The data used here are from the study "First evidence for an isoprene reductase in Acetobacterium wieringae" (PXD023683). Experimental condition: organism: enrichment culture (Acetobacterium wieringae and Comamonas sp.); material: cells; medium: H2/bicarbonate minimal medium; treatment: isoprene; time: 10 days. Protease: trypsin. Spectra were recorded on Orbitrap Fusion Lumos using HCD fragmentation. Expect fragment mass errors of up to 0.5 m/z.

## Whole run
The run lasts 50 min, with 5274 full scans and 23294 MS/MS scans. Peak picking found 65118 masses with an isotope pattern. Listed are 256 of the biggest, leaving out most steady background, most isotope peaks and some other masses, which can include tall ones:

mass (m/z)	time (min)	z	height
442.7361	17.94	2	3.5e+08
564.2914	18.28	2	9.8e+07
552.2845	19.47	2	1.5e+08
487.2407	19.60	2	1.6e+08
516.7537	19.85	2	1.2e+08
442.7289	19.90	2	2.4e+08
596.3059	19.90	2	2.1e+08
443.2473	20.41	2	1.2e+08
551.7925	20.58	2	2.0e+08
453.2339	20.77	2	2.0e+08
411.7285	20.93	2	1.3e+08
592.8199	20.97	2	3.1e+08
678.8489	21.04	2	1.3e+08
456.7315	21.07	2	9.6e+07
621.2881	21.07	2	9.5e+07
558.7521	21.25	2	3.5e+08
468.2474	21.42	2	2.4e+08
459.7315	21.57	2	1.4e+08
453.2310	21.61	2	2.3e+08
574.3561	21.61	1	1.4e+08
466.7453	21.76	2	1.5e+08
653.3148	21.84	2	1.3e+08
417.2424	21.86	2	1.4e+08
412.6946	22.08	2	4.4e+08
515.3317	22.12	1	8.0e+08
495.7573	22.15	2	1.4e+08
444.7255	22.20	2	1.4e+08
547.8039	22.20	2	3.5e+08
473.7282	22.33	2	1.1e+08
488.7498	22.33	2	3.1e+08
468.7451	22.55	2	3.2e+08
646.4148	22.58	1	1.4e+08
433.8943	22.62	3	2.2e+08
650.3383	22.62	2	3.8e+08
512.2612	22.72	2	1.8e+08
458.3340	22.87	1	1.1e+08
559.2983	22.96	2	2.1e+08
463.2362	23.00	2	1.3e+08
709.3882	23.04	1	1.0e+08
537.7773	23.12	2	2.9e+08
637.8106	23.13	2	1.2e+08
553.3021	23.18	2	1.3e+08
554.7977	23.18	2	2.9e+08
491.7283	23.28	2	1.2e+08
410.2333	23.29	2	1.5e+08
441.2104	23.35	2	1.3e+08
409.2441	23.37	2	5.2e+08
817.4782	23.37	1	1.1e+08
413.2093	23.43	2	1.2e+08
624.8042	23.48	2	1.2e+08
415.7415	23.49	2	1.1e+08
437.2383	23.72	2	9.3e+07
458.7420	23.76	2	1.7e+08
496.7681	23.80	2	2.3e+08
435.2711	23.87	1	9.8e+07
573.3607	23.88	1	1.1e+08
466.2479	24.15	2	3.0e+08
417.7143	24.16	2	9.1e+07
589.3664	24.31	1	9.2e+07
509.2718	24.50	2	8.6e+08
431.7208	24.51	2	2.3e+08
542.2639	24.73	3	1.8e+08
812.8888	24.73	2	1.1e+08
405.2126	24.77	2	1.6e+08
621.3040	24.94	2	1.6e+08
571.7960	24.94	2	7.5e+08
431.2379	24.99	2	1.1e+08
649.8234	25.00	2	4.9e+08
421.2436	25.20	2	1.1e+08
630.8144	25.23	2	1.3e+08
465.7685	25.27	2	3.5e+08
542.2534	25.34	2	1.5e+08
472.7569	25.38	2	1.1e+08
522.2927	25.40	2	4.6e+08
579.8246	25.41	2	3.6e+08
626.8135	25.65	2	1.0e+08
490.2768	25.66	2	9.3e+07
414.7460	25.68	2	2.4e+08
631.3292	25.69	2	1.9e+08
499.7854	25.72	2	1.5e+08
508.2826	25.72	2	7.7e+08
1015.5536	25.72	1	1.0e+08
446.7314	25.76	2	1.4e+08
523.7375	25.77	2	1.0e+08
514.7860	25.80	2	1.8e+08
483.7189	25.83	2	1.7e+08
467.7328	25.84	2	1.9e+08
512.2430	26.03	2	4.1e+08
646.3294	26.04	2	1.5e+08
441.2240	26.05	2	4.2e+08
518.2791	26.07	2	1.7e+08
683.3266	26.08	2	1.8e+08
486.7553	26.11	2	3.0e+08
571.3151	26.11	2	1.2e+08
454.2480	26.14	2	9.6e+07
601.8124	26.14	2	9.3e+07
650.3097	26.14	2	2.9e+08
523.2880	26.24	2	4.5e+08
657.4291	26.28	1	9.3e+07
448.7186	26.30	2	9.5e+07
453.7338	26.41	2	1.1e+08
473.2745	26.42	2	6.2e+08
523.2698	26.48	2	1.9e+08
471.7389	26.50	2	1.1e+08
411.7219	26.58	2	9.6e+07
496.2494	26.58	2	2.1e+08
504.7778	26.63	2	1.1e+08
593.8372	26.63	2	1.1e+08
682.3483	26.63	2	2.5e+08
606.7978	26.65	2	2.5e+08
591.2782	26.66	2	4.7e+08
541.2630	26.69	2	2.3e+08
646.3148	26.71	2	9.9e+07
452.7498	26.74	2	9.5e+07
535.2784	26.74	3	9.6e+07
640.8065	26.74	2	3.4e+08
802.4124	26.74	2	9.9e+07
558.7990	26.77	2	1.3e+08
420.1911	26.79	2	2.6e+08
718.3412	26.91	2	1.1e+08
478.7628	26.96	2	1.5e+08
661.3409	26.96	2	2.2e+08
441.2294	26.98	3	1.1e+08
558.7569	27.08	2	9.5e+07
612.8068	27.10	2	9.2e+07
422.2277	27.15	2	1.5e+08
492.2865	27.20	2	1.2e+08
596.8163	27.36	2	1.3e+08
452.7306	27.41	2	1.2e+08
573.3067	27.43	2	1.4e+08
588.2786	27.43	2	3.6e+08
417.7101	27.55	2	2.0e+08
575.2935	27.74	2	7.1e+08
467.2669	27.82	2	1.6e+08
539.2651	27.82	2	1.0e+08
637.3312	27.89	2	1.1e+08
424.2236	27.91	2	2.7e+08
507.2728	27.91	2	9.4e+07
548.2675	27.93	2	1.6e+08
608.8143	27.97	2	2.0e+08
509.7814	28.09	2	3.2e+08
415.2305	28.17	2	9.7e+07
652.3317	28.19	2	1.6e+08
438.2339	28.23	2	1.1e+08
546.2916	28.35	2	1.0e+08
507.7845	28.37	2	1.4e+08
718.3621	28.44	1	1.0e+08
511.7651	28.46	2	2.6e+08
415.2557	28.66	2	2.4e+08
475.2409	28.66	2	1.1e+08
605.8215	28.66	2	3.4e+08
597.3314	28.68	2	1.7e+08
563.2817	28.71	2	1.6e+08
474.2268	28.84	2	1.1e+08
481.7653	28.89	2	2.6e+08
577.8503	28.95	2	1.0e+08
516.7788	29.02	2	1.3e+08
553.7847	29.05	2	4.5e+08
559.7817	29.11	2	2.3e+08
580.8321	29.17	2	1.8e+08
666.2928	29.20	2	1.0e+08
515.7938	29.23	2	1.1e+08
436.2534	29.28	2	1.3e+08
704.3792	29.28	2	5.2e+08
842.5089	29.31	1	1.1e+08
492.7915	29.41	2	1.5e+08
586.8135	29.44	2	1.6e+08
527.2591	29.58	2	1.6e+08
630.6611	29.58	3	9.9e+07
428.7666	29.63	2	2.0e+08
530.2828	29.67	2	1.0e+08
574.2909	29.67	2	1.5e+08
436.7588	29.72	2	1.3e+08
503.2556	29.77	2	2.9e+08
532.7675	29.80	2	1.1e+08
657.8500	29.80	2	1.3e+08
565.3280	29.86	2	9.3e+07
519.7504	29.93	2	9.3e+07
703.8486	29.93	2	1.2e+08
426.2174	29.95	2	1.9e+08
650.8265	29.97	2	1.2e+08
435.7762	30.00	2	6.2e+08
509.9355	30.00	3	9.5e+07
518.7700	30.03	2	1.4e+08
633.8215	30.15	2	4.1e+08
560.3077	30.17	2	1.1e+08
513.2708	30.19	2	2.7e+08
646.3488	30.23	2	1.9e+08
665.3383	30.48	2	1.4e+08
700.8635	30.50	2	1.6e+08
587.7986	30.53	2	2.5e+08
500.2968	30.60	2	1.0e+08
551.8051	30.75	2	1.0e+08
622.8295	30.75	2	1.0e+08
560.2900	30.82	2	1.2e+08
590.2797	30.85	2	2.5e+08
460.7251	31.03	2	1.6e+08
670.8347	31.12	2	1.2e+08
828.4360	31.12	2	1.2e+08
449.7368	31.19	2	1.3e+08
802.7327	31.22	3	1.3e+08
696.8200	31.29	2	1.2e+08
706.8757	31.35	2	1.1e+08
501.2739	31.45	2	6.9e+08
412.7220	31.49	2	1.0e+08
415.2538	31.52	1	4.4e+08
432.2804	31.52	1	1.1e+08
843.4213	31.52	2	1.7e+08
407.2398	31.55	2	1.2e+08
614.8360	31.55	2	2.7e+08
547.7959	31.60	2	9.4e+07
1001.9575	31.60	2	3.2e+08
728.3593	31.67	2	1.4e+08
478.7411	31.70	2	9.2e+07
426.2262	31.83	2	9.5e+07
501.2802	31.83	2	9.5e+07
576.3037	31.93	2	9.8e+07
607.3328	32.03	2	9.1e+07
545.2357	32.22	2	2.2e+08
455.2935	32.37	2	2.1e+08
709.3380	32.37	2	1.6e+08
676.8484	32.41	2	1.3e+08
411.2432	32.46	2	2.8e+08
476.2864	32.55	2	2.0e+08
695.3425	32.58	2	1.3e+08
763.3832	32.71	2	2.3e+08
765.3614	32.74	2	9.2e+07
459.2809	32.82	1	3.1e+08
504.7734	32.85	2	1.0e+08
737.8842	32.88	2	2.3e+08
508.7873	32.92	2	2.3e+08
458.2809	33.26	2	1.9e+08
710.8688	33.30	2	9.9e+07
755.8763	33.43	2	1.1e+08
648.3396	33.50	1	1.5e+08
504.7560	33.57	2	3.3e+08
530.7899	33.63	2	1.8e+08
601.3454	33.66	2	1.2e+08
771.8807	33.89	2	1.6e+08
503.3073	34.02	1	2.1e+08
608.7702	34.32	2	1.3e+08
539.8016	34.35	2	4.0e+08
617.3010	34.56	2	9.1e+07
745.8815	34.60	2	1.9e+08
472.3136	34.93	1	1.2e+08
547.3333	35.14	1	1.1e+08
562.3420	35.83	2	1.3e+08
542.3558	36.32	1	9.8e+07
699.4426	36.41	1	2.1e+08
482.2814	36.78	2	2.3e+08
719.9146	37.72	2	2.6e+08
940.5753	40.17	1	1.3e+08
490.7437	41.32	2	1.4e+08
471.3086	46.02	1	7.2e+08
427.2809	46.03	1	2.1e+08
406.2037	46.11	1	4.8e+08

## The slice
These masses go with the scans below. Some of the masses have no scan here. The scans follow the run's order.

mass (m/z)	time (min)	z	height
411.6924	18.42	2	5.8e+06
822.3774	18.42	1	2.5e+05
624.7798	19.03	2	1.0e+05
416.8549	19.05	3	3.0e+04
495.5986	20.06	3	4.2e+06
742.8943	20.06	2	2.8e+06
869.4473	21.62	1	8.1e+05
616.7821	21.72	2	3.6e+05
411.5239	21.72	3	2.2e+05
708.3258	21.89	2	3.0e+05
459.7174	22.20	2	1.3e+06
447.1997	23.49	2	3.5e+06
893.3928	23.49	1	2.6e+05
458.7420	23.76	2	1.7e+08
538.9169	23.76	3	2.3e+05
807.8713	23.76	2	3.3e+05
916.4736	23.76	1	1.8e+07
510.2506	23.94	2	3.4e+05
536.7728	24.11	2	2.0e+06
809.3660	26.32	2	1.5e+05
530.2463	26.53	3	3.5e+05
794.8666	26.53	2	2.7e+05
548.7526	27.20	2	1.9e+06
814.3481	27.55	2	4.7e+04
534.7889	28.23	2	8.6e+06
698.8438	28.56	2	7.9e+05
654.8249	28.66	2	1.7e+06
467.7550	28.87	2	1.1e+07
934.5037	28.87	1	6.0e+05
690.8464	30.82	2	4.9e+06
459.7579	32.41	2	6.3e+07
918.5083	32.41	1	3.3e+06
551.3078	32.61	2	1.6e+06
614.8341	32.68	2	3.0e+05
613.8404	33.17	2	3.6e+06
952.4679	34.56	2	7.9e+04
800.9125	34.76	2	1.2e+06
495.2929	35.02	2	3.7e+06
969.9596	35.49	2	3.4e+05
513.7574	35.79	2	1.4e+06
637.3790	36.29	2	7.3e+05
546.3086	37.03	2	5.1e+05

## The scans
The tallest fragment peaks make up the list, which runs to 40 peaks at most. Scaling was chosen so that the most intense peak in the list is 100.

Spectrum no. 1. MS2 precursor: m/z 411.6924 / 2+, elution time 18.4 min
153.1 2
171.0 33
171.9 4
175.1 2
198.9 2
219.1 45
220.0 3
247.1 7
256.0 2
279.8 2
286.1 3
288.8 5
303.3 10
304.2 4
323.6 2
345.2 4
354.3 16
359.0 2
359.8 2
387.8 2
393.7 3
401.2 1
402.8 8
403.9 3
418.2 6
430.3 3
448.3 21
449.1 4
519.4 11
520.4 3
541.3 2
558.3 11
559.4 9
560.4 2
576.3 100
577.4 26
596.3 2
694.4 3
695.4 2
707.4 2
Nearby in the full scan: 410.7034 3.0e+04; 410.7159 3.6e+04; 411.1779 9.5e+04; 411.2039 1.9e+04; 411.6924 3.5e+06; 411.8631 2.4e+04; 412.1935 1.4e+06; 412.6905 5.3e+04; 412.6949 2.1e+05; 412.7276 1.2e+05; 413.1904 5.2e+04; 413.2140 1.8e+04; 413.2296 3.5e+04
Possible identities:
  DMGTDRK	99%
Peak labels:
y2+ +RK 303.3
y3+ +D 418.2
y4+ +T 519.4
y5+ +G 576.3
y5++ 288.8
y6++ +M 354.3
b2+ +DM 247.1
b3+ +G 304.2
y5-H2O+ 558.3
b3-H2O+ 286.1
a2+ 219.1
precursor-H2O++ 402.8
y5+ isotope 577.4

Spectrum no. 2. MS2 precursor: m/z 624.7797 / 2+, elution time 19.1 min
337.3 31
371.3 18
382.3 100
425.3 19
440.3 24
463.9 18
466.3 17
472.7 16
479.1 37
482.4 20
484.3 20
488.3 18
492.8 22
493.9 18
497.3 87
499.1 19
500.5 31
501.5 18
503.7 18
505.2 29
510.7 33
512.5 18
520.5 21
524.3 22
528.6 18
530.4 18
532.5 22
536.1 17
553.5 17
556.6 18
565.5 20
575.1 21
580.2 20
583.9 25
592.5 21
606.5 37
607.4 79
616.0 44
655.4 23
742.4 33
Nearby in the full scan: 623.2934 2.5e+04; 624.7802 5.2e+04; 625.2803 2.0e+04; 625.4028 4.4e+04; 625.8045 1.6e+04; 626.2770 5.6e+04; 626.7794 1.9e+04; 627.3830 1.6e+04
Possible identities:
  ETEM(ox)SGNIHSK	90%
Peak labels:
y3+ +HSK 371.3
y4+ +I 484.3
y6+ +GN 655.4
y7+ +S 742.4
y4-H2O+ 466.3
precursor-H2O++ 616.0

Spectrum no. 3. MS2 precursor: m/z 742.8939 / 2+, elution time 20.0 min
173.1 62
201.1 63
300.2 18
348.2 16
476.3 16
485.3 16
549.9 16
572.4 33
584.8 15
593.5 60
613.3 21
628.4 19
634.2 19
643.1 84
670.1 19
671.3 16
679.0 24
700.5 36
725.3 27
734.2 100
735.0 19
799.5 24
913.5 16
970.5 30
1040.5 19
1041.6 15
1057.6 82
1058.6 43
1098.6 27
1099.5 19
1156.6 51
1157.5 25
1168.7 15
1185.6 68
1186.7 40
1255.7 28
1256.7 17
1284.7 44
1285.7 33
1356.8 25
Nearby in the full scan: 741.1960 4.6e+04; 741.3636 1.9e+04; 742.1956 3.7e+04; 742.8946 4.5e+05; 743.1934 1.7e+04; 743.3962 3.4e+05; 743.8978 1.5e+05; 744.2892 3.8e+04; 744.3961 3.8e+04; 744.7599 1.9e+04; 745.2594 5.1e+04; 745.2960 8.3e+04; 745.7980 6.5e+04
Possible identities:
  KTVVSGNQVSHSNK	99%
Peak labels:
y3+ +SNK 348.2
y4+ +H 485.3
y7+ +QVS 799.5
y9+ +GN 970.5
y10+ +S 1057.6
y11+ +V 1156.6
y12+ +V 1255.7
y12++ 628.4
y13+ +T 1356.8
y13++ 679.0
y10-NH3+ 1040.5
b6+ or y5+ 572.4
b13++ or y13-H2O++ 670.1
y8+ or b9+ 913.5
precursor-H2O++ 734.2
y10-NH3+ isotope 1041.6
y10+ isotope 1058.6
y11+ isotope 1157.5
y12+ isotope 1256.7

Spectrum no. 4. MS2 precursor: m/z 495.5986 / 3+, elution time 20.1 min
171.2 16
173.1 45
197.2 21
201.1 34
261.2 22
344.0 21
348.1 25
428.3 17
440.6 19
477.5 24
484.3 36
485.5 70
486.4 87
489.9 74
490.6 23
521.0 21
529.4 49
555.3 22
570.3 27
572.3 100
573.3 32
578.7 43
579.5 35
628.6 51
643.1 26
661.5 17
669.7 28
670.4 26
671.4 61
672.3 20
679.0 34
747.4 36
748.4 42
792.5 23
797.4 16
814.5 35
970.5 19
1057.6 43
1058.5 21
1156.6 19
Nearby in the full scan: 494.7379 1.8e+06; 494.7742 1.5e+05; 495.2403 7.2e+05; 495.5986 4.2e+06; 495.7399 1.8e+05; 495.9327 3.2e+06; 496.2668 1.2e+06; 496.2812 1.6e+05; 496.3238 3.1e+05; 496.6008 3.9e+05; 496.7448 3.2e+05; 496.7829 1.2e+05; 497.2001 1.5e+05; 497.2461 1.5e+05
The same neutral mass as scan 3, at another charge and at about the same time. Shared peaks include that scan's y3+, y4+, y9+, y10+, y11+, y12++ and y13++.
Possible identities:
  KTVVSGNQVSHSNK	99%
Peak labels:
y2+ +NK 261.2
y3+ +S 348.1
y4+ +H 485.5
y5+ +S 572.3
y6+ +V 671.4
y9+ +GNQ 970.5
y10+ +S 1057.6
y10++ 529.4
y11+ +V 1156.6
y11++ 578.7
y12++ +V 628.6
y13++ +T 679.0
b4+ 428.3
b7++ +SGN 344.0
b8+ +Q 814.5
b8-NH3+ 797.4
y5-NH3+ or b6-NH3+ 555.3
y11-NH3++ or y11-H2O++ 570.3
b13++ or y13-H2O++ 669.7
precursor-H2O+++ 489.9
y5+ isotope 573.3
y6+ isotope 672.3
y10+ isotope 1058.5

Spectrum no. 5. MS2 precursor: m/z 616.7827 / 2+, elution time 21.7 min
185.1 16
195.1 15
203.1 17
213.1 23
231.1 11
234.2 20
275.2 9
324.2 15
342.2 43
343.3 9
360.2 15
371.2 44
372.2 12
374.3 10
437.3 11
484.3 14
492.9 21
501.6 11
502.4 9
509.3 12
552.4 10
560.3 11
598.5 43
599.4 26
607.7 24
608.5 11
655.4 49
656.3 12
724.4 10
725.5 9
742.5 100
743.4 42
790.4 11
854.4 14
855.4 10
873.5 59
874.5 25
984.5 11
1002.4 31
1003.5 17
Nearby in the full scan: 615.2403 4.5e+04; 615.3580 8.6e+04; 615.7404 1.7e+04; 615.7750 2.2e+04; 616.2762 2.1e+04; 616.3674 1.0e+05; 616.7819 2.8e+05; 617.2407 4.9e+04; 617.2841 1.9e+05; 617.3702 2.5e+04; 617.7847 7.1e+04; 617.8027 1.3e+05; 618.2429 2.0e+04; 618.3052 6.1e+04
Against scan 2, the neutral mass is about 15.99 Da lighter. Recurring here: that scan's y3+, y4+, y6+ and y7+.
Possible identities:
  ETEMSGNIHSK	99%
Peak labels:
y2+ +SK 234.2
y3+ +H 371.2
y4+ +I 484.3
y5+ +N 598.5
y6+ +G 655.4
y7+ +S 742.5
y8+ +M 873.5
y8++ 437.3
y9+ +E 1002.4
y10++ +T 552.4
b2+ +ET 231.1
b3+ +E 360.2
y7-H2O+ 724.4
y9-H2O+ 984.5
y9-H2O++ 492.9
b2-H2O+ 213.1
b3-H2O+ 342.2
b5-H2O+ 560.3
a2+ 203.1
precursor-H2O++ 607.7
y3+ isotope 372.2
y6+ isotope 656.3
y7+ isotope 743.4
y8+ isotope 874.5
y9+ isotope 1003.5

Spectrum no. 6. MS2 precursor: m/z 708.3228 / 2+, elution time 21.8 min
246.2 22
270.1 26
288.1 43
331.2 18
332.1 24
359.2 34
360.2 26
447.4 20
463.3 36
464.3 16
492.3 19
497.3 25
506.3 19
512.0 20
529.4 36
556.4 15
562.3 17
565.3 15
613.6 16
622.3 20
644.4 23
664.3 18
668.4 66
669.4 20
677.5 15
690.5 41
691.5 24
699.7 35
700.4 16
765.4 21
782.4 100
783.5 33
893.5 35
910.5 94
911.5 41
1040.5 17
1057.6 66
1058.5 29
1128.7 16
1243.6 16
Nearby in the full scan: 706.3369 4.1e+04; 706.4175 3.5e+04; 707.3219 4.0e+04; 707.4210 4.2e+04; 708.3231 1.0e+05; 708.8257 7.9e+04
Possible identities:
  ATDAFQNGNHNAR	99%
Peak labels:
y2+ +AR 246.2
y3+ +N 360.2
y4+ +H 497.3
y6+ +GN 668.4
y7+ +N 782.4
y8+ +Q 910.5
y9+ +F 1057.6
y9++ 529.4
y10+ +A 1128.7
y11+ +D 1243.6
y11++ 622.3
b3+ +ATD 288.1
b4+ +A 359.2
b5+ +F 506.3
y7-NH3+ 765.4
y8-NH3+ 893.5
y9-NH3+ 1040.5
y11-H2O++ 613.6
b3-H2O+ 270.1
a4+ 331.2
precursor-H2O++ 699.7
y6+ isotope 669.4
y7+ isotope 783.5
y8+ isotope 911.5
y9+ isotope 1058.5

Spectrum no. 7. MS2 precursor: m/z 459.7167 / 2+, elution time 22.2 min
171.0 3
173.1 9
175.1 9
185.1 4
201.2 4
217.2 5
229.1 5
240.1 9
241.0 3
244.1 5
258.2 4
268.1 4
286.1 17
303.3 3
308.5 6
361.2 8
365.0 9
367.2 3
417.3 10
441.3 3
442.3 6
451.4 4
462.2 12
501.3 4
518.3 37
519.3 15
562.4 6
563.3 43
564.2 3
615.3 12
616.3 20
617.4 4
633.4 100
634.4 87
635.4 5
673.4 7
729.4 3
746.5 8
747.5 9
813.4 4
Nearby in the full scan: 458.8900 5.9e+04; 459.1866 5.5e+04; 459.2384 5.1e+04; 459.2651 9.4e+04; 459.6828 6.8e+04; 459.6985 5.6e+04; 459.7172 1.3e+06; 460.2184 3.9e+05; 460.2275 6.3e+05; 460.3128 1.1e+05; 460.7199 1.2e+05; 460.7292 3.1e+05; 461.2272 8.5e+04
Possible identities:
  DGLDTNQR	99%
Peak labels:
y1+ +R 175.1
y2+ +Q 303.3
y3+ +N 417.3
y4+ +T 518.3
y5+ +D 633.4
y6+ +L 746.5
b2+ +DG 173.1
b3+ +L 286.1
b6+ +DTN 616.3
y4-NH3+ 501.3
y5-H2O+ 615.3
y6-NH3+ 729.4
y6-H2O++ 365.0
b3-H2O+ 268.1
a3+ 258.2
y4+ isotope 519.3
b6+ isotope 617.4

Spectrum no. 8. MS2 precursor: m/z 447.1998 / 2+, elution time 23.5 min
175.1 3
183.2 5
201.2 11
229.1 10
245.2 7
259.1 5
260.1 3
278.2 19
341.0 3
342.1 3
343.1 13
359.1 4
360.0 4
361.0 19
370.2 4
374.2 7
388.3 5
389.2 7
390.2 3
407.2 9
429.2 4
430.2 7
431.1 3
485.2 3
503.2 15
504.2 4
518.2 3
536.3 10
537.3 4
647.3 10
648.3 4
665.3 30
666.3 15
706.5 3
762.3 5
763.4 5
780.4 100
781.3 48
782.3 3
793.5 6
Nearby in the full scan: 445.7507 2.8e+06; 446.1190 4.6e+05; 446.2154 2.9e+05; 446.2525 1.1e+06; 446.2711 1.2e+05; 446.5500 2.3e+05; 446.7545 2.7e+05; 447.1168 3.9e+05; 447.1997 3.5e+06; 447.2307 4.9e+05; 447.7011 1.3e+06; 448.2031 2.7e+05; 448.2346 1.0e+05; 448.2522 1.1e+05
Possible identities:
  IDEEEMK	95%
Peak labels:
y2+ +MK 278.2
y3+ +E 407.2
y4+ +E 536.3
y5+ +E 665.3
y6+ +D 780.4
b2+ +ID 229.1
y3-H2O+ 389.2
y4-H2O+ 518.2
y5-H2O+ 647.3
y6-H2O+ 762.3
a2+ 201.2
y4+ isotope 537.3
y5+ isotope 666.3
y6+ isotope 781.3

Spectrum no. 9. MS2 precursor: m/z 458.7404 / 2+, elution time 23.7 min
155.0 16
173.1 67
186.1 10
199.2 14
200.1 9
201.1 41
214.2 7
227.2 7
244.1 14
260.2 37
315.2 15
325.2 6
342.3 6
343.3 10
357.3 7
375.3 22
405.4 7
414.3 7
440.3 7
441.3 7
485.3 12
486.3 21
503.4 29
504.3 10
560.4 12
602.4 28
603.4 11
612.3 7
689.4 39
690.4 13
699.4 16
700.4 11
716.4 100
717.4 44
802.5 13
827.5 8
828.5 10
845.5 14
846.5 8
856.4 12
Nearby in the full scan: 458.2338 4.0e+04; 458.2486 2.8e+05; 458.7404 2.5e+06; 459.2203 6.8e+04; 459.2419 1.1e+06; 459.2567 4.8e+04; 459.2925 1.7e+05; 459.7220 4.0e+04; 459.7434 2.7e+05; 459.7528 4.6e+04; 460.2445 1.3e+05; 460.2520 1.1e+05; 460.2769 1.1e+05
Possible identities:
  AENVQDIK	99%
Peak labels:
y2+ +IK 260.2
y3+ +D 375.3
y4+ +Q 503.4
y5+ +V 602.4
y6+ +N 716.4
y7+ +E 845.5
b2+ +AE 201.1
b3+ +N 315.2
b4+ +V 414.3
y3-H2O+ 357.3
y4-H2O+ 485.3
y4-NH3+ 486.3
y6-NH3+ 699.4
y7-H2O+ 827.5
y7-NH3+ 828.5
a2+ 173.1
y4+ isotope 504.3
y5+ isotope 603.4
y6+ isotope 717.4
y7+ isotope 846.5

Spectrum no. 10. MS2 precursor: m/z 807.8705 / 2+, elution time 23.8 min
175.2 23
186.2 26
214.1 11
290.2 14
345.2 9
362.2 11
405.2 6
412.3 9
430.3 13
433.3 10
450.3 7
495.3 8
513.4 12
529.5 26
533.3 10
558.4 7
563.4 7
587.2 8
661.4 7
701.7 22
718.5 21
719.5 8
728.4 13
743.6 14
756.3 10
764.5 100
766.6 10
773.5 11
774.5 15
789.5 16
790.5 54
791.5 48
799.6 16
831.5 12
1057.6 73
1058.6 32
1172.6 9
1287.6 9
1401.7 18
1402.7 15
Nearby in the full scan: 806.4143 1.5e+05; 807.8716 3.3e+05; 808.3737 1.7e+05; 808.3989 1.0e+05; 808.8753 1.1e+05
Possible identities:
  NVNDDPELGKQDDR	99%
Peak labels:
y1+ +R 175.2
y2+ +D 290.2
y3+ +D 405.2
y4+ +Q 533.3
y5+ +K 661.4
y6+ +G 718.5
y7+ +L 831.5
y9+ +PE 1057.6
y9++ 529.5
y10+ +D 1172.6
y10++ 587.2
y11+ +D 1287.6
y12+ +N 1401.7
y12++ 701.7
b2+ +NV 214.1
b5+ +NDD 558.4
a2+ 186.2
y6+ isotope 719.5
y9+ isotope 1058.6
y12+ isotope 1402.7

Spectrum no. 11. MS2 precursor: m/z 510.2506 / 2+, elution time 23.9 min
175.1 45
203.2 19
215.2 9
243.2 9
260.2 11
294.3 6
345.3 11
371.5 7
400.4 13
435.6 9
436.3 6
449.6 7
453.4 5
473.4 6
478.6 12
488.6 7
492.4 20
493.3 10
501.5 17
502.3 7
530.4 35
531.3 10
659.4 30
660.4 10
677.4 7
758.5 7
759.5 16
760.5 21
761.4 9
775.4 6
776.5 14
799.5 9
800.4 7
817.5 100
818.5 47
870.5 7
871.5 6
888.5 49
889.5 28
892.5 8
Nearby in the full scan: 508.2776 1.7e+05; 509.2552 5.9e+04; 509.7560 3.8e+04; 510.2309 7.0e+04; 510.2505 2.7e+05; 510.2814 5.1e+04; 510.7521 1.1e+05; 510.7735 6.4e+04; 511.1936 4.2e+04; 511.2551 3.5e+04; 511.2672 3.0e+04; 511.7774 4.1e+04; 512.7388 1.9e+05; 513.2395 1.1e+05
Possible identities:
  MAGTEGQGLR	99%
Peak labels:
y3+ +GLR 345.3
y4+ +Q 473.4
y5+ +G 530.4
y6+ +E 659.4
y7+ +T 760.5
y8+ +G 817.5
y9+ +A 888.5
b2+ +MA 203.2
b3+ +G 260.2
y8-H2O+ 799.5
y8-H2O++ 400.4
y9-H2O+ 870.5
a2+ or y1+ 175.1
precursor-H2O++ 501.5
y5+ isotope 531.3
y6+ isotope 660.4
y7+ isotope 761.4
y8+ isotope 818.5
y9+ isotope 889.5

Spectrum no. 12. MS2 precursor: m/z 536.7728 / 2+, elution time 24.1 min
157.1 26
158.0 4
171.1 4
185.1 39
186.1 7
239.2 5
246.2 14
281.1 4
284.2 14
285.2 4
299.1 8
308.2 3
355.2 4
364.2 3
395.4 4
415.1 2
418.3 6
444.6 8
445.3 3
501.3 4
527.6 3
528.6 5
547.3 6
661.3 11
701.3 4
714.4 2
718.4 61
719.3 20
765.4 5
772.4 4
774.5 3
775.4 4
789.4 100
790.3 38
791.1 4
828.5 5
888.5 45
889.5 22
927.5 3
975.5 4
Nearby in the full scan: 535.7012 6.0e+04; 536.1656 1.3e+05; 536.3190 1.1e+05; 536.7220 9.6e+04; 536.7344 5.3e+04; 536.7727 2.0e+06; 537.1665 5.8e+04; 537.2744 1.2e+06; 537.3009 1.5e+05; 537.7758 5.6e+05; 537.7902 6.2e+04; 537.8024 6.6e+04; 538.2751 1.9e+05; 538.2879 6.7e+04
Possible identities:
  ALVAGNEGDAR	99%
Peak labels:
y2+ +AR 246.2
y4+ +GD 418.3
y5+ +E 547.3
y6+ +N 661.3
y7+ +G 718.4
y8+ +A 789.4
y9+ +V 888.5
y9++ 444.6
y10++ +L 501.3
b2+ +AL 185.1
b3+ +V 284.2
b4+ +A 355.2
y7-NH3+ 701.3
y8-NH3+ 772.4
y1-H2O+ or a2+ 157.1
y7+ isotope 719.3
y8+ isotope 790.3
y9+ isotope 889.5

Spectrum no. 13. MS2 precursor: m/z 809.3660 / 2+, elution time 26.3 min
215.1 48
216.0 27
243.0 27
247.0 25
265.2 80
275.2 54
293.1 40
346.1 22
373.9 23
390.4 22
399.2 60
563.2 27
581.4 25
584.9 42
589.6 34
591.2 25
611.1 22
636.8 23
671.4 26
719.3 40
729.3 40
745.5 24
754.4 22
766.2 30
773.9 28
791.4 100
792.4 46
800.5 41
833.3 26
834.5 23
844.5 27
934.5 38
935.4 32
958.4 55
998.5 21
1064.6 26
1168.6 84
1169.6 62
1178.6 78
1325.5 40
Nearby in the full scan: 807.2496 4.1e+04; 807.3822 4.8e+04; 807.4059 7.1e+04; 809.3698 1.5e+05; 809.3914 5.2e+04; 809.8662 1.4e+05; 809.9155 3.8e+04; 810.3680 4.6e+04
Possible identities:
  EYFNETDETVN(deam)KK	95%
Peak labels:
y2+ +KK 275.2
y6+ 719.3
y8+ +TD 935.4
y9+ +E 1064.6
y10+ +N 1178.6
y11+ +F 1325.5
b2+ +EY 293.1
b6-H2O+ 766.2
a2+ 265.2
precursor-H2O++ 800.5

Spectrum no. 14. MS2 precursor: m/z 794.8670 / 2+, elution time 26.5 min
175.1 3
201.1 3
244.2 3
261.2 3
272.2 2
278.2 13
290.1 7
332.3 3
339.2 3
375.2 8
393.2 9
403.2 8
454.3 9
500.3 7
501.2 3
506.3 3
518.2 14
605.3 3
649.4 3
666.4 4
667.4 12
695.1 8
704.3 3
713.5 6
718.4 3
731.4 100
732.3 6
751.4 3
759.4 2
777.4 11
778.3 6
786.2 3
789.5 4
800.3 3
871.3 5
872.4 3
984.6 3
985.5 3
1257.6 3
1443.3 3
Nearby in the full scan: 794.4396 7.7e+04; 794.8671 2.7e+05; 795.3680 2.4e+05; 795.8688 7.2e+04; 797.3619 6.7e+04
Possible identities:
  AEFEADHAIASDANK	98%
Peak labels:
y2+ +NK 261.2
y3+ +A 332.3
y6+ +ASD 605.3
y7+ +I 718.4
y8+ +A 789.5
y13++ 695.1
y14++ +E 759.4
b2+ +AE 201.1
b7+ 800.3
b8+ +A 871.3
b9+ +I 984.6
b12+ +ASD 1257.6
y2-NH3+ 244.2
b8+ isotope 872.4

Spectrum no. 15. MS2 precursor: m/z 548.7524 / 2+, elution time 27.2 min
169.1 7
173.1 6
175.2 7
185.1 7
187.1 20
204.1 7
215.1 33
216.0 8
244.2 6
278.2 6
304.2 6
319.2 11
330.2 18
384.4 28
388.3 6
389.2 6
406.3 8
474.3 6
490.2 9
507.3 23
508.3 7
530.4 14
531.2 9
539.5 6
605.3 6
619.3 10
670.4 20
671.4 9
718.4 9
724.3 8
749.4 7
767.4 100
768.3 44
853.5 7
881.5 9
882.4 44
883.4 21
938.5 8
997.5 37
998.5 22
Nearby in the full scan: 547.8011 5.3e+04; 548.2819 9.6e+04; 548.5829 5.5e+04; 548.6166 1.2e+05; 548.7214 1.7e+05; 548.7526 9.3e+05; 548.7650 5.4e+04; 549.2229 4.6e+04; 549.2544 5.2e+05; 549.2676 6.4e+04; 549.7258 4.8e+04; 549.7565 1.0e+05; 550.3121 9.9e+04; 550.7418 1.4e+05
Possible identities:
  VDDPYTQMK	99%
Peak labels:
y2+ +MK 278.2
y3+ +Q 406.3
y4+ +T 507.3
y5+ +Y 670.4
y6+ +P 767.4
y6++ 384.4
y7+ +D 882.4
y8+ +D 997.5
b2+ +VD 215.1
b3+ +D 330.2
y3-H2O+ 388.3
y3-NH3+ 389.2
y6-H2O+ 749.4
a2+ 187.1
y4-NH3+ or y8-H2O++ 490.2
y4+ isotope 508.3
y5+ isotope 671.4
y6+ isotope 768.3
y7+ isotope 883.4
y8+ isotope 998.5

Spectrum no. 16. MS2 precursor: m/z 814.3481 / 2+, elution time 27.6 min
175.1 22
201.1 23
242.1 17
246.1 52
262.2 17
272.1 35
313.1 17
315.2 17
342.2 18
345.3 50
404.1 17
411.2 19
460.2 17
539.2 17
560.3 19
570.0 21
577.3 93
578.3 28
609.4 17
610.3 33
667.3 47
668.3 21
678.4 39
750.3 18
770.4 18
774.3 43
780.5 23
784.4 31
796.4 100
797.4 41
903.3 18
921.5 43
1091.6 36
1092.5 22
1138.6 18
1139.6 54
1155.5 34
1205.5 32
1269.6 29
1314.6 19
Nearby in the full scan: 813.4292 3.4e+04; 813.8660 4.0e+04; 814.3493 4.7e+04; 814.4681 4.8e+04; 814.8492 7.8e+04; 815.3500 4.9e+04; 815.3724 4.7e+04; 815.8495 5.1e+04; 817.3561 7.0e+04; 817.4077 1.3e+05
Possible identities:
  MNLNSM(ox)NETPMSSR	99%
Peak labels:
y1+ +R 175.1
y2+ +S 262.2
y5+ +PMS 577.3
y6+ +T 678.4
y7++ +E 404.1
y8+ +N 921.5
y10+ +SM(ox) 1155.5
y11+ +N 1269.6
b2+ +MN 246.1
b5+ +LNS 560.3
y8-H2O+ 903.3
b3-NH3+ 342.2

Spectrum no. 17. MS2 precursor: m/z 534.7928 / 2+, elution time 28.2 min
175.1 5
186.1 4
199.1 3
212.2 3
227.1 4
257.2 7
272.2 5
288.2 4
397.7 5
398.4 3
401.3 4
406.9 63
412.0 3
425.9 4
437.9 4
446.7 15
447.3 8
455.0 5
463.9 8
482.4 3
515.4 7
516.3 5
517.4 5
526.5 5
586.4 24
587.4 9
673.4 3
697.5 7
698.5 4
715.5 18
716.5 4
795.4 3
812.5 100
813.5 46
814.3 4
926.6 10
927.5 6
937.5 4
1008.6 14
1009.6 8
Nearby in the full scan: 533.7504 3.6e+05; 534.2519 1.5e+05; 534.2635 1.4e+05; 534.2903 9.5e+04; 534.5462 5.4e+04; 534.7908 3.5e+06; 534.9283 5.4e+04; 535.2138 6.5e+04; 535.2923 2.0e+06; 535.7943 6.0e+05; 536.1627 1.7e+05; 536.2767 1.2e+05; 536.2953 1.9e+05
Possible identities:
  AANPEANIIR	99%
Peak labels:
y1+ +R 175.1
y2+ +I 288.2
y3+ +I 401.3
y4+ +N 515.4
y5+ +A 586.4
y6+ +E 715.5
y7+ +P 812.5
y7++ 406.9
y8+ +N 926.6
y8++ 463.9
b3+ +AAN 257.2
y6-H2O+ 697.5
y7-NH3+ 795.4
y5+ isotope 587.4
y6+ isotope 716.5
y7+ isotope 813.5
y8+ isotope 927.5

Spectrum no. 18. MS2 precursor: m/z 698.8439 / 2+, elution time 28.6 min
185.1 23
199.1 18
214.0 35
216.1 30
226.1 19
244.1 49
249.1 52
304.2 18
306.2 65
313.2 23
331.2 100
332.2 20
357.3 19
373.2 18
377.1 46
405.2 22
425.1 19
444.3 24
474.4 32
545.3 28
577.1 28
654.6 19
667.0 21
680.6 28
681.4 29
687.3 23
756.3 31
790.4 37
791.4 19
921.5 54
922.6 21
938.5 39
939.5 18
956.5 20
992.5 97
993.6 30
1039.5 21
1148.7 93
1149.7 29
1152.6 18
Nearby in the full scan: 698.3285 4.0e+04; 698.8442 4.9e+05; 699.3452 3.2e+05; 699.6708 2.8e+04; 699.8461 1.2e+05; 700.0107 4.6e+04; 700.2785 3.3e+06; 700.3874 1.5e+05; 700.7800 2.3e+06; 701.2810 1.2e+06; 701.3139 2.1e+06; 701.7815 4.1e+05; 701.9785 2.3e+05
Possible identities:
  TM(ox)GVAMSSATLPSK	99%
Peak labels:
y3+ +PSK 331.2
y4+ +L 444.3
y5+ +T 545.3
y8+ +SSA 790.4
y9+ +M 921.5
y10+ +A 992.5
y12+ +GV 1148.7
b2+ +TM(ox) 249.1
b3+ +G 306.2
b4+ +V 405.2
y2-H2O+ 216.1
y3-H2O+ 313.2
y8+ isotope 791.4
y9+ isotope 922.6
y10+ isotope 993.6
y12+ isotope 1149.7

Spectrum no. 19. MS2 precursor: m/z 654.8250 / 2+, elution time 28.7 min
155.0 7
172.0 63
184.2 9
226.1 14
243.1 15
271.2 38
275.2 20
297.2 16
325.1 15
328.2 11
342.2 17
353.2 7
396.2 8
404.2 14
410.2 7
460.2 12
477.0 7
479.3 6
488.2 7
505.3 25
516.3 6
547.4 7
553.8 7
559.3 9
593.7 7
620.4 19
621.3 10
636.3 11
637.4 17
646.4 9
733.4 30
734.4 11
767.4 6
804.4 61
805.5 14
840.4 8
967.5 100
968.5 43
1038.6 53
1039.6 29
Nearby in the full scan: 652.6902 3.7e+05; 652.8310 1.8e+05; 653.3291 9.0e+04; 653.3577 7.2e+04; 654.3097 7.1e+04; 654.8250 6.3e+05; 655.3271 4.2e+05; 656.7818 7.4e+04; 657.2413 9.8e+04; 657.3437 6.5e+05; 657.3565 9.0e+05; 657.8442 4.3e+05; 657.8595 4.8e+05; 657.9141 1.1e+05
Possible identities:
  GNVAYAIDTEGAK	99%
Peak labels:
y3+ +GAK 275.2
y4+ +E 404.2
y6+ +DT 620.4
y7+ +I 733.4
y8+ +A 804.4
y9+ +Y 967.5
y10+ +A 1038.6
b2+ +GN 172.0
b3+ +V 271.2
b4+ +A 342.2
b2-NH3+ 155.0
b4-NH3+ 325.1
b5-NH3+ 488.2
b6-NH3+ 559.3
a3+ 243.1
b5+ or y5+ 505.3
y6+ isotope 621.3
y7+ isotope 734.4
y8+ isotope 805.5
y9+ isotope 968.5
y10+ isotope 1039.6

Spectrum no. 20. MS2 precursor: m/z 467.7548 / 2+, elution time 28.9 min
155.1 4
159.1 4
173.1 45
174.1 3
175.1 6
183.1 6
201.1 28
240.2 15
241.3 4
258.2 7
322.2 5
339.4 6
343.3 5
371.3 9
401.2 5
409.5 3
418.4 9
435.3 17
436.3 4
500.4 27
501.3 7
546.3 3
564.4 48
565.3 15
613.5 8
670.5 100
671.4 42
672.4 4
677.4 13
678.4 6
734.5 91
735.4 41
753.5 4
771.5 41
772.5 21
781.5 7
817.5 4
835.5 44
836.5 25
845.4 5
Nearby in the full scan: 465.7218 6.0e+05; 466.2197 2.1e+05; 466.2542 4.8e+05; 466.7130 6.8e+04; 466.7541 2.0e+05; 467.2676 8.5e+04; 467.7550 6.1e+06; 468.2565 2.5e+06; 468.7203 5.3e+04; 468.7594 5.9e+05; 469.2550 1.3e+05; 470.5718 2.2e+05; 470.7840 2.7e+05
Possible identities:
  VTGIELM(ox)R	99%
Peak labels:
y1+ +R 175.1
y2+ +M(ox) 322.2
y3+ +L 435.3
y4+ +E 564.4
y5+ +I 677.4
y5++ 339.4
y6+ +G 734.5
y7+ +T 835.5
y7++ 418.4
b2+ +VT 201.1
b3+ +G 258.2
b4+ +I 371.3
b5+ +E 500.4
b6+ +L 613.5
y4-H2O+ 546.3
y7-H2O+ 817.5
b2-H2O+ 183.1
b3-H2O+ 240.2
a2+ 173.1
a4+ 343.3
y3+ isotope 436.3
b5+ isotope 501.3
y4+ isotope 565.3
y5+ isotope 678.4
y6+ isotope 735.4
y7+ isotope 836.5

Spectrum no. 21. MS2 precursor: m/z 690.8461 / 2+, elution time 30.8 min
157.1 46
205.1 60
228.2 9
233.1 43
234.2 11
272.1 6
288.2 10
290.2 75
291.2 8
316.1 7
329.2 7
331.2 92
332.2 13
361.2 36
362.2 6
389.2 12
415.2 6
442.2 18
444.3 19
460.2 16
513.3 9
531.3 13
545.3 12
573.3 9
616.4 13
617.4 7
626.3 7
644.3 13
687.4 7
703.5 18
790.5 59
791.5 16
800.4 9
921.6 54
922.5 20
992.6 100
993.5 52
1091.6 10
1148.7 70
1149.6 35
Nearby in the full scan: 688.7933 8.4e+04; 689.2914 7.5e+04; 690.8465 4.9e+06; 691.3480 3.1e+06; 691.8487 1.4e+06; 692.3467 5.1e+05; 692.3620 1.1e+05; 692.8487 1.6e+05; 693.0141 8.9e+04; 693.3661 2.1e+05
Compared with scan 18, this peptide measures about 16.00 Da lighter. The peaks in common include that scan's y3+, y4+, y5+, y8+, y9+, y10+ and y12+. Shifted by that mass: that scan's b2+ to 233.1, b3+ to 290.2, b4+ to 389.2.
Possible identities:
  TMGVAMSSATLPSK	99%
Peak labels:
y2+ +SK 234.2
y3+ +P 331.2
y4+ +L 444.3
y5+ +T 545.3
y6+ +A 616.4
y7+ +S 703.5
y8+ +S 790.5
y9+ +M 921.6
y10+ +A 992.6
y11+ +V 1091.6
y12+ +G 1148.7
b2+ +TM 233.1
b3+ +G 290.2
b4+ +V 389.2
b5+ +A 460.2
b3-H2O+ 272.1
b5-H2O+ 442.2
b6-H2O+ 573.3
a2+ 205.1
y6+ isotope 617.4
y8+ isotope 791.5
y9+ isotope 922.5
y10+ isotope 993.5
y12+ isotope 1149.6

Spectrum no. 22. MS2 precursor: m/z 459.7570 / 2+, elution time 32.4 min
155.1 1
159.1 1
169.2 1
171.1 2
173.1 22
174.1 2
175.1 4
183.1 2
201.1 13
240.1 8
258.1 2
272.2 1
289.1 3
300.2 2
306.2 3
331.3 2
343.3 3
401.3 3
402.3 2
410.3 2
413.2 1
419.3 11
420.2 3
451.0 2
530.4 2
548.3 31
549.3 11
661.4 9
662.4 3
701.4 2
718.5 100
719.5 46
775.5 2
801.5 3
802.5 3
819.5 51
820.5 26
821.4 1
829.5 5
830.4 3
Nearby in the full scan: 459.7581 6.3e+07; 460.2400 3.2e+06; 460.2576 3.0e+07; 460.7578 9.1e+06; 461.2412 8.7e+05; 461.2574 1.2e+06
Relative to scan 20, the neutral mass is about 16.00 Da lighter. Shared peaks include that scan's b2+ and y1+. Shifted by that mass: scan 20's y2+ to 306.2, y3+ to 419.3, y4+ to 548.3, y5+ to 661.4, y6+ to 718.5.
Possible identities:
  VTGIELMR	99%
Peak labels:
y1+ +R 175.1
y2+ +M 306.2
y3+ +L 419.3
y4+ +E 548.3
y5+ +I 661.4
y6+ +G 718.5
y7+ +T 819.5
y7++ 410.3
b2+ +VT 201.1
y2-NH3+ 289.1
y4-H2O+ 530.4
y7-H2O+ 801.5
y7-NH3+ 802.5
b2-H2O+ 183.1
b3-H2O+ 240.1
a2+ 173.1
a4+ 343.3
y3+ isotope 420.2
y4+ isotope 549.3
y5+ isotope 662.4
y6+ isotope 719.5
y7+ isotope 820.5

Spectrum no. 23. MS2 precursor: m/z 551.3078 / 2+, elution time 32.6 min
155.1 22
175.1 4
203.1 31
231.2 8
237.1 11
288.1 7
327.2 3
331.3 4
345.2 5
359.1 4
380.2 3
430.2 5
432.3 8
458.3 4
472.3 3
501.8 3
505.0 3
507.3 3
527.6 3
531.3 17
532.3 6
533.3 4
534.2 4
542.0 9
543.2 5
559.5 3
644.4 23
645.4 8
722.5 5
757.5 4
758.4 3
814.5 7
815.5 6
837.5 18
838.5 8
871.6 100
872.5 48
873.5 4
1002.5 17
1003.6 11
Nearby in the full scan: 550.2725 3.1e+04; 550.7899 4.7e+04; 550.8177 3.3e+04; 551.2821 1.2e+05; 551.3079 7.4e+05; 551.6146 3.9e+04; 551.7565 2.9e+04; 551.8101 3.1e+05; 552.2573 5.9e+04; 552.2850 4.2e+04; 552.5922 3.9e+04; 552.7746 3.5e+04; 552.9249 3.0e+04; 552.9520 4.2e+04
Possible identities:
  VMGGLLVQER	99%
Peak labels:
y1+ +R 175.1
y3+ +QE 432.3
y4+ +V 531.3
y5+ +L 644.4
y6+ +L 757.5
y7+ +G 814.5
y8+ +G 871.6
y9+ +M 1002.5
y9++ 501.8
b2+ +VM 231.2
b3+ +G 288.1
b4+ +G 345.2
b5+ +L 458.3
b4-H2O+ 327.2
a2+ 203.1
a5+ 430.2
precursor-H2O++ 542.0
y4+ isotope 532.3
y5+ isotope 645.4
y8+ isotope 872.5
y9+ isotope 1003.6

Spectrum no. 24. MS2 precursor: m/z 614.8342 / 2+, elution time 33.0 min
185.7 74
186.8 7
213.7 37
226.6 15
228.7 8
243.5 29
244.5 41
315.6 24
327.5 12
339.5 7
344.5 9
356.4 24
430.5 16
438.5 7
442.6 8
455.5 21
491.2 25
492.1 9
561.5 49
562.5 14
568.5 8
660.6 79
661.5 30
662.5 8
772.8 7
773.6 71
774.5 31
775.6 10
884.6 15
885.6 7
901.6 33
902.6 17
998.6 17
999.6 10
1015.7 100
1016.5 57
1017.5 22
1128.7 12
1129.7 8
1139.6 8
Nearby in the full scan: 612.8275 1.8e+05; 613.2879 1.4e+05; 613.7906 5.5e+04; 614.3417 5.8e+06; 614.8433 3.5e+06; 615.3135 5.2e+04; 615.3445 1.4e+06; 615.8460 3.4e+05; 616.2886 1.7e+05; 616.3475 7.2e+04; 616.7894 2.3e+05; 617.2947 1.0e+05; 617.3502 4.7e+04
Possible identities:
  VLN(deam)QLVMDAPK	40%
  VLNQ(deam)LVMDAPK	25%
The doubt is over which residue is modified.
Peak labels (first sequence):
y2+ +PK 244.5
y3+ +A 315.6
y4+ +D 430.5
y5+ +M 561.5
y6+ +V 660.6
y7+ +L 773.6
y8+ +Q 901.6
y8-NH3+ 884.6
y8-H2O++ 442.6
y9-H2O+ 998.6
b4-H2O+ 438.5
y5+ isotope 562.5
y6+ isotope 661.5
y7+ isotope 774.5
y8-NH3+ isotope 885.6
y8+ isotope 902.6
y9-H2O+ isotope 999.6

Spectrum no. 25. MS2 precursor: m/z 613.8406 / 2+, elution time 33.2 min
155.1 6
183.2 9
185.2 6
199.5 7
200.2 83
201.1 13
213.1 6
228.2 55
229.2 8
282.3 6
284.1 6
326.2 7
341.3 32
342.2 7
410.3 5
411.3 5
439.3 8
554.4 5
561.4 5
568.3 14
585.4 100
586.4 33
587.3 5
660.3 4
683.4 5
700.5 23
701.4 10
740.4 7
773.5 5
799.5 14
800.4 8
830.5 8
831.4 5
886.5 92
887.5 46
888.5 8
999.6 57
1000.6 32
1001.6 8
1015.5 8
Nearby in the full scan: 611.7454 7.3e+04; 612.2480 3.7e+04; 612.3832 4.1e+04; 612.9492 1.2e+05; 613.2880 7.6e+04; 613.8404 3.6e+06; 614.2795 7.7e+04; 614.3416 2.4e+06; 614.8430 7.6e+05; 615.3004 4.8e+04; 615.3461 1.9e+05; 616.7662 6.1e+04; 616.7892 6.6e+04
Possible identities:
  NLISVDPNNLK	99%
Peak labels:
y5+ 585.4
y6+ +D 700.5
y7+ +V 799.5
y8+ +S 886.5
y9+ +I 999.6
b2+ +NL 228.2
b3+ +I 341.3
y5-NH3+ 568.3
y6-NH3+ 683.4
b4-H2O+ 410.3
b4-NH3+ 411.3
a2+ 200.2
y5+ isotope 586.4
y6+ isotope 701.4
y7+ isotope 800.4
y8+ isotope 887.5
y9+ isotope 1000.6

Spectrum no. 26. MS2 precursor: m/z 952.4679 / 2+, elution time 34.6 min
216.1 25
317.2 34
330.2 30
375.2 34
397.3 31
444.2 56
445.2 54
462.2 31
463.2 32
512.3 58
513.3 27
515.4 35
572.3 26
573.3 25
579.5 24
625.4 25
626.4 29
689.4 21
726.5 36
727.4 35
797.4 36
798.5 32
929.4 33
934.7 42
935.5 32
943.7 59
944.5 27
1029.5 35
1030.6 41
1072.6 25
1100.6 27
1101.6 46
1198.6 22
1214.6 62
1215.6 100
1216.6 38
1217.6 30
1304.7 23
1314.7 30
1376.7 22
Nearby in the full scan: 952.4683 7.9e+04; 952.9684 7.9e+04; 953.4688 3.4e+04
Possible identities: no reliable match

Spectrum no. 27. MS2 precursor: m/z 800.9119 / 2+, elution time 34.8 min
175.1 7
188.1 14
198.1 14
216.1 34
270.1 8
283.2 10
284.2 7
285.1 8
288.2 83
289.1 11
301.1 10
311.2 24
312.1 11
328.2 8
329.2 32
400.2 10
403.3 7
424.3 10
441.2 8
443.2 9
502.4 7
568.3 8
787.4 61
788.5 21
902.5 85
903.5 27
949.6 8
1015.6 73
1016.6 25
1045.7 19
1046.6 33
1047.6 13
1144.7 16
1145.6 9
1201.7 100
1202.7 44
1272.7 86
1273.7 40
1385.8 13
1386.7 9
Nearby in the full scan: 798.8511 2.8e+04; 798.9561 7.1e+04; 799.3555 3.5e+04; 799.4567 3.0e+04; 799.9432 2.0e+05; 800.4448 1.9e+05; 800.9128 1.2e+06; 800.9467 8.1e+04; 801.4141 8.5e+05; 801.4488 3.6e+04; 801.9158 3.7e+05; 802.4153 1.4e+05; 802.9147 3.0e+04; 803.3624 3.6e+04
Possible identities:
  NTLAGELN(deam)GEVVDIR	95%
Peak labels:
y1+ +R 175.1
y2+ +I 288.2
y3+ +D 403.3
y4+ +V 502.4
y7+ +GEV 787.4
y8+ +N(deam) 902.5
y9+ +L 1015.6
y10+ +E 1144.7
y11+ +G 1201.7
y12+ +A 1272.7
y13+ +L 1385.8
b2+ +NT 216.1
b3+ +L 329.2
b4+ +A 400.2
y2-H2O+ 270.1
b2-H2O+ 198.1
b3-H2O+ 311.2
b6-H2O+ 568.3
a2+ 188.1
a3+ 301.1
y7+ isotope 788.5
y8+ isotope 903.5
y9+ isotope 1016.6
y10+ isotope 1145.6
y11+ isotope 1202.7
y12+ isotope 1273.7
y13+ isotope 1386.7

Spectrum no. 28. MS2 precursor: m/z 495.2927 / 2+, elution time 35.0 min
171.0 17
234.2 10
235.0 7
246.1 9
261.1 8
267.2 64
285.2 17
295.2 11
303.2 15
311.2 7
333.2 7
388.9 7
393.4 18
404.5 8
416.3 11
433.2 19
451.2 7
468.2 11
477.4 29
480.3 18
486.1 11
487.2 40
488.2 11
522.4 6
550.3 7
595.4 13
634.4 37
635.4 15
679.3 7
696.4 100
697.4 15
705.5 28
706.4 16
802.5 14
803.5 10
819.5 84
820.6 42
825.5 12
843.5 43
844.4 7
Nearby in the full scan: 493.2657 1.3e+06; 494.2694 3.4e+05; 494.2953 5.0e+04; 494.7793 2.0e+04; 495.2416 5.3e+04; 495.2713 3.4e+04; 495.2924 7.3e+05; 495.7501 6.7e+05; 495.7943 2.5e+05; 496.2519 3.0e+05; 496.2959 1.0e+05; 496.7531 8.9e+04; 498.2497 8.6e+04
Possible identities:
  GINAFALGVK	99%
Peak labels:
y2+ +VK 246.1
y3+ +G 303.2
y4+ +L 416.3
y6+ +FA 634.4
y7+ +A 705.5
y8+ +N 819.5
b2+ +GI 171.0
b3+ +N 285.2
b9+ 843.5
y8-NH3+ 802.5
b3-H2O+ 267.2
b9-H2O+ 825.5
y6+ isotope 635.4
y7+ isotope 706.4
y8+ isotope 820.6
b9+ isotope 844.4

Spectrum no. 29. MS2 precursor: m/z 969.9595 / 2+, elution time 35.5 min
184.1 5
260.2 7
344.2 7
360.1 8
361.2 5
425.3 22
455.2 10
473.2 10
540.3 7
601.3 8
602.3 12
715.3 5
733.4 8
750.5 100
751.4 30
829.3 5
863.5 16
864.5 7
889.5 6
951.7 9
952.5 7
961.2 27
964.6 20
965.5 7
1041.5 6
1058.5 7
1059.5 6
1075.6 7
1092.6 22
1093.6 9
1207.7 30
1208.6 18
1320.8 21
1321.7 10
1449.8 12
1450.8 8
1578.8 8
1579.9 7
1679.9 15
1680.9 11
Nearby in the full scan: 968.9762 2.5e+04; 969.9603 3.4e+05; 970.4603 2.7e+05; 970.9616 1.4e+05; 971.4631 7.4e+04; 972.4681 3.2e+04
Possible identities:
  QMTEELDQTIPLDYSR	99%
Peak labels:
y3+ +YSR 425.3
y4+ +D 540.3
y6+ +PL 750.5
y7+ +I 863.5
y8+ +T 964.6
y9+ +Q 1092.6
y10+ +D 1207.7
y11+ +L 1320.8
y12+ +E 1449.8
y13+ +E 1578.8
y14+ +T 1679.9
b2+ +QM 260.2
b3+ +T 361.2
y6-NH3+ 733.4
y9-NH3+ 1075.6
b3-NH3+ 344.2
b4-NH3+ 473.2
b5-H2O+ 601.3
b5-NH3+ 602.3
b6-NH3+ 715.3
b7-H2O+ 829.3
b9-H2O+ 1058.5
precursor-H2O++ 961.2
y6+ isotope 751.4
y7+ isotope 864.5
y8+ isotope 965.5
y9+ isotope 1093.6
y10+ isotope 1208.6
y11+ isotope 1321.7
y12+ isotope 1450.8
y13+ isotope 1579.9
y14+ isotope 1680.9

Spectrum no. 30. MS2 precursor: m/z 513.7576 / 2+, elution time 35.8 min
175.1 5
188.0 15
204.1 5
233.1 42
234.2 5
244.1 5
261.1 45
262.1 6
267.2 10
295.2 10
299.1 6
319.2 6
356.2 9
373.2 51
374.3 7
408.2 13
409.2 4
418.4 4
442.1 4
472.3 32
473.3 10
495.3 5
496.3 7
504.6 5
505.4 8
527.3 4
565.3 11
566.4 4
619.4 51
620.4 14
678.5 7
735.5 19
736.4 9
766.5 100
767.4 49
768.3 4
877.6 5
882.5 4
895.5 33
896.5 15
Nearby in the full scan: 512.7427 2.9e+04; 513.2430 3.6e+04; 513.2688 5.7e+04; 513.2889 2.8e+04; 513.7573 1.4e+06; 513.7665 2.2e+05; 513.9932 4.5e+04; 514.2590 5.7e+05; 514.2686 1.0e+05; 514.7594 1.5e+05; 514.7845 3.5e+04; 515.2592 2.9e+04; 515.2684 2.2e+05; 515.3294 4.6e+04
Possible identities:
  MEFFVPTR	99%
Peak labels:
y1+ +R 175.1
y3+ +PT 373.2
y4+ +V 472.3
y5+ +F 619.4
y6+ +F 766.5
y7+ +E 895.5
b2+ +ME 261.1
b3+ +F 408.2
y3-NH3+ 356.2
y7-H2O+ 877.6
b2-NH3+ 244.1
a2+ 233.1
a4+ 527.3
y3+ isotope 374.3
b3+ isotope 409.2
y4+ isotope 473.3
y5+ isotope 620.4
y6+ isotope 767.4
y7+ isotope 896.5

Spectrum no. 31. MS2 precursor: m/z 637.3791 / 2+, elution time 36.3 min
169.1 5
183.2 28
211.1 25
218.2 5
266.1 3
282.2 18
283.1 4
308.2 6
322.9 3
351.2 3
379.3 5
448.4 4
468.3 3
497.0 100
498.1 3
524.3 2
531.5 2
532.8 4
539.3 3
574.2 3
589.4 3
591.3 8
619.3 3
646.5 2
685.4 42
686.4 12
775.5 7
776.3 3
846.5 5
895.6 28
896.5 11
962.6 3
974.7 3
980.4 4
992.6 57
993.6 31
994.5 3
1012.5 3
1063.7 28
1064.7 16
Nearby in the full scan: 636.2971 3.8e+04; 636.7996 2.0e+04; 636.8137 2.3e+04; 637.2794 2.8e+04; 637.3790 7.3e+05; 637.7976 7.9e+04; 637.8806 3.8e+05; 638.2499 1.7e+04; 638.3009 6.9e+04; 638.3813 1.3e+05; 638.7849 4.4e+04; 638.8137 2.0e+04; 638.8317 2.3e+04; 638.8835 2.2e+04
Possible identities:
  PIAPPIPGLAEAK	99%
Peak labels:
y2+ +AK 218.2
y7+ 685.4
y9+ +PI 895.6
y10+ +P 992.6
y10++ 497.0
y11+ +A 1063.7
b2+ +PI 211.1
b3+ +A 282.2
b4+ +P 379.3
b6+ +PI 589.4
y10-H2O+ 974.7
a2+ 183.2
a4+ 351.2
y9+ isotope 896.5
y10+ isotope 993.6
y11+ isotope 1064.7

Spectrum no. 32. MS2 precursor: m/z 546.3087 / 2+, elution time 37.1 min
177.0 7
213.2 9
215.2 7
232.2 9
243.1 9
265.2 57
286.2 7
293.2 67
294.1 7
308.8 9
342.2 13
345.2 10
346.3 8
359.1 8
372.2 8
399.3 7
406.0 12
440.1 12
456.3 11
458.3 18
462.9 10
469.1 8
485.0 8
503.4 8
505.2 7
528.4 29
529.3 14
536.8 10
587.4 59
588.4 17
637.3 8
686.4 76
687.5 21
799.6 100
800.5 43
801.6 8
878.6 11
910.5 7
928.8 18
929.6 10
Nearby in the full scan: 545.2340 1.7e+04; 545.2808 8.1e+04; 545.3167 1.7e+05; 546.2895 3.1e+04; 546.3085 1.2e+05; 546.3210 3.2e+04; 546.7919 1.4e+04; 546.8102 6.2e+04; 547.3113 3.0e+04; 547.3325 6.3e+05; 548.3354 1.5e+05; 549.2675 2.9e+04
Possible identities:
  YEIVELIGR	99%
Peak labels:
y2+ +GR 232.2
y3+ +I 345.2
y4+ +L 458.3
y5+ +E 587.4
y6+ +V 686.4
y7+ +I 799.6
b2+ +YE 293.2
b4+ +IV 505.2
y2-NH3+ 215.2
y8-H2O+ 910.5
a2+ 265.2
y5+ isotope 588.4
y6+ isotope 687.5
y7+ isotope 800.5

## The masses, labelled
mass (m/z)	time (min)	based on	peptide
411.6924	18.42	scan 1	DMGTDRK
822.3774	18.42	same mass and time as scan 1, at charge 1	DMGTDRK
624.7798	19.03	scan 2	ETEM(ox)SGNIHSK
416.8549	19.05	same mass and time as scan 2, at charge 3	ETEM(ox)SGNIHSK
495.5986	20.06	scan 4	KTVVSGNQVSHSNK
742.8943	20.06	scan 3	KTVVSGNQVSHSNK
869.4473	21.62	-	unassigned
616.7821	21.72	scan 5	ETEMSGNIHSK
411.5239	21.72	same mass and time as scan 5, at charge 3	ETEMSGNIHSK
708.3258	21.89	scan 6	ATDAFQNGNHNAR
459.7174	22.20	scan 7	DGLDTNQR
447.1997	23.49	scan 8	IDEEEMK
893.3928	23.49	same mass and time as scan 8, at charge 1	IDEEEMK
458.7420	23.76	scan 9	AENVQDIK
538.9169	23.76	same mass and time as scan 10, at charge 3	NVNDDPELGKQDDR
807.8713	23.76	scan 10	NVNDDPELGKQDDR
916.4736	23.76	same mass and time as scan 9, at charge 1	AENVQDIK
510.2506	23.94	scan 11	MAGTEGQGLR
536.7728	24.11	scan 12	ALVAGNEGDAR
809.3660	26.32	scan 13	EYFNETDETVN(deam)KK
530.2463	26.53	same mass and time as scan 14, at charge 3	AEFEADHAIASDANK
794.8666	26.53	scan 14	AEFEADHAIASDANK
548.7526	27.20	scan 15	VDDPYTQMK
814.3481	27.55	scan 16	MNLNSM(ox)NETPMSSR
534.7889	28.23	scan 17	AANPEANIIR
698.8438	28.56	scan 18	TM(ox)GVAMSSATLPSK
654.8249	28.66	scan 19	GNVAYAIDTEGAK
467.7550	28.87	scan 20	VTGIELM(ox)R
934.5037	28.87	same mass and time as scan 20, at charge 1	VTGIELM(ox)R
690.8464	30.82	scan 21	TMGVAMSSATLPSK
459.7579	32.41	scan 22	VTGIELMR
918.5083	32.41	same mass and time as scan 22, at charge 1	VTGIELMR
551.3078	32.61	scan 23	VMGGLLVQER
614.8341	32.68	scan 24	VLN(deam)QLVMDAPK (only a guess)
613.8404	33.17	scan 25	NLISVDPNNLK
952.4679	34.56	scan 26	unassigned
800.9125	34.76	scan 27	NTLAGELN(deam)GEVVDIR
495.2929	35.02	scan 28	GINAFALGVK
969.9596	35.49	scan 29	QMTEELDQTIPLDYSR
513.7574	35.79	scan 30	MEFFVPTR
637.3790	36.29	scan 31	PIAPPIPGLAEAK
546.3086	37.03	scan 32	YEIVELIGR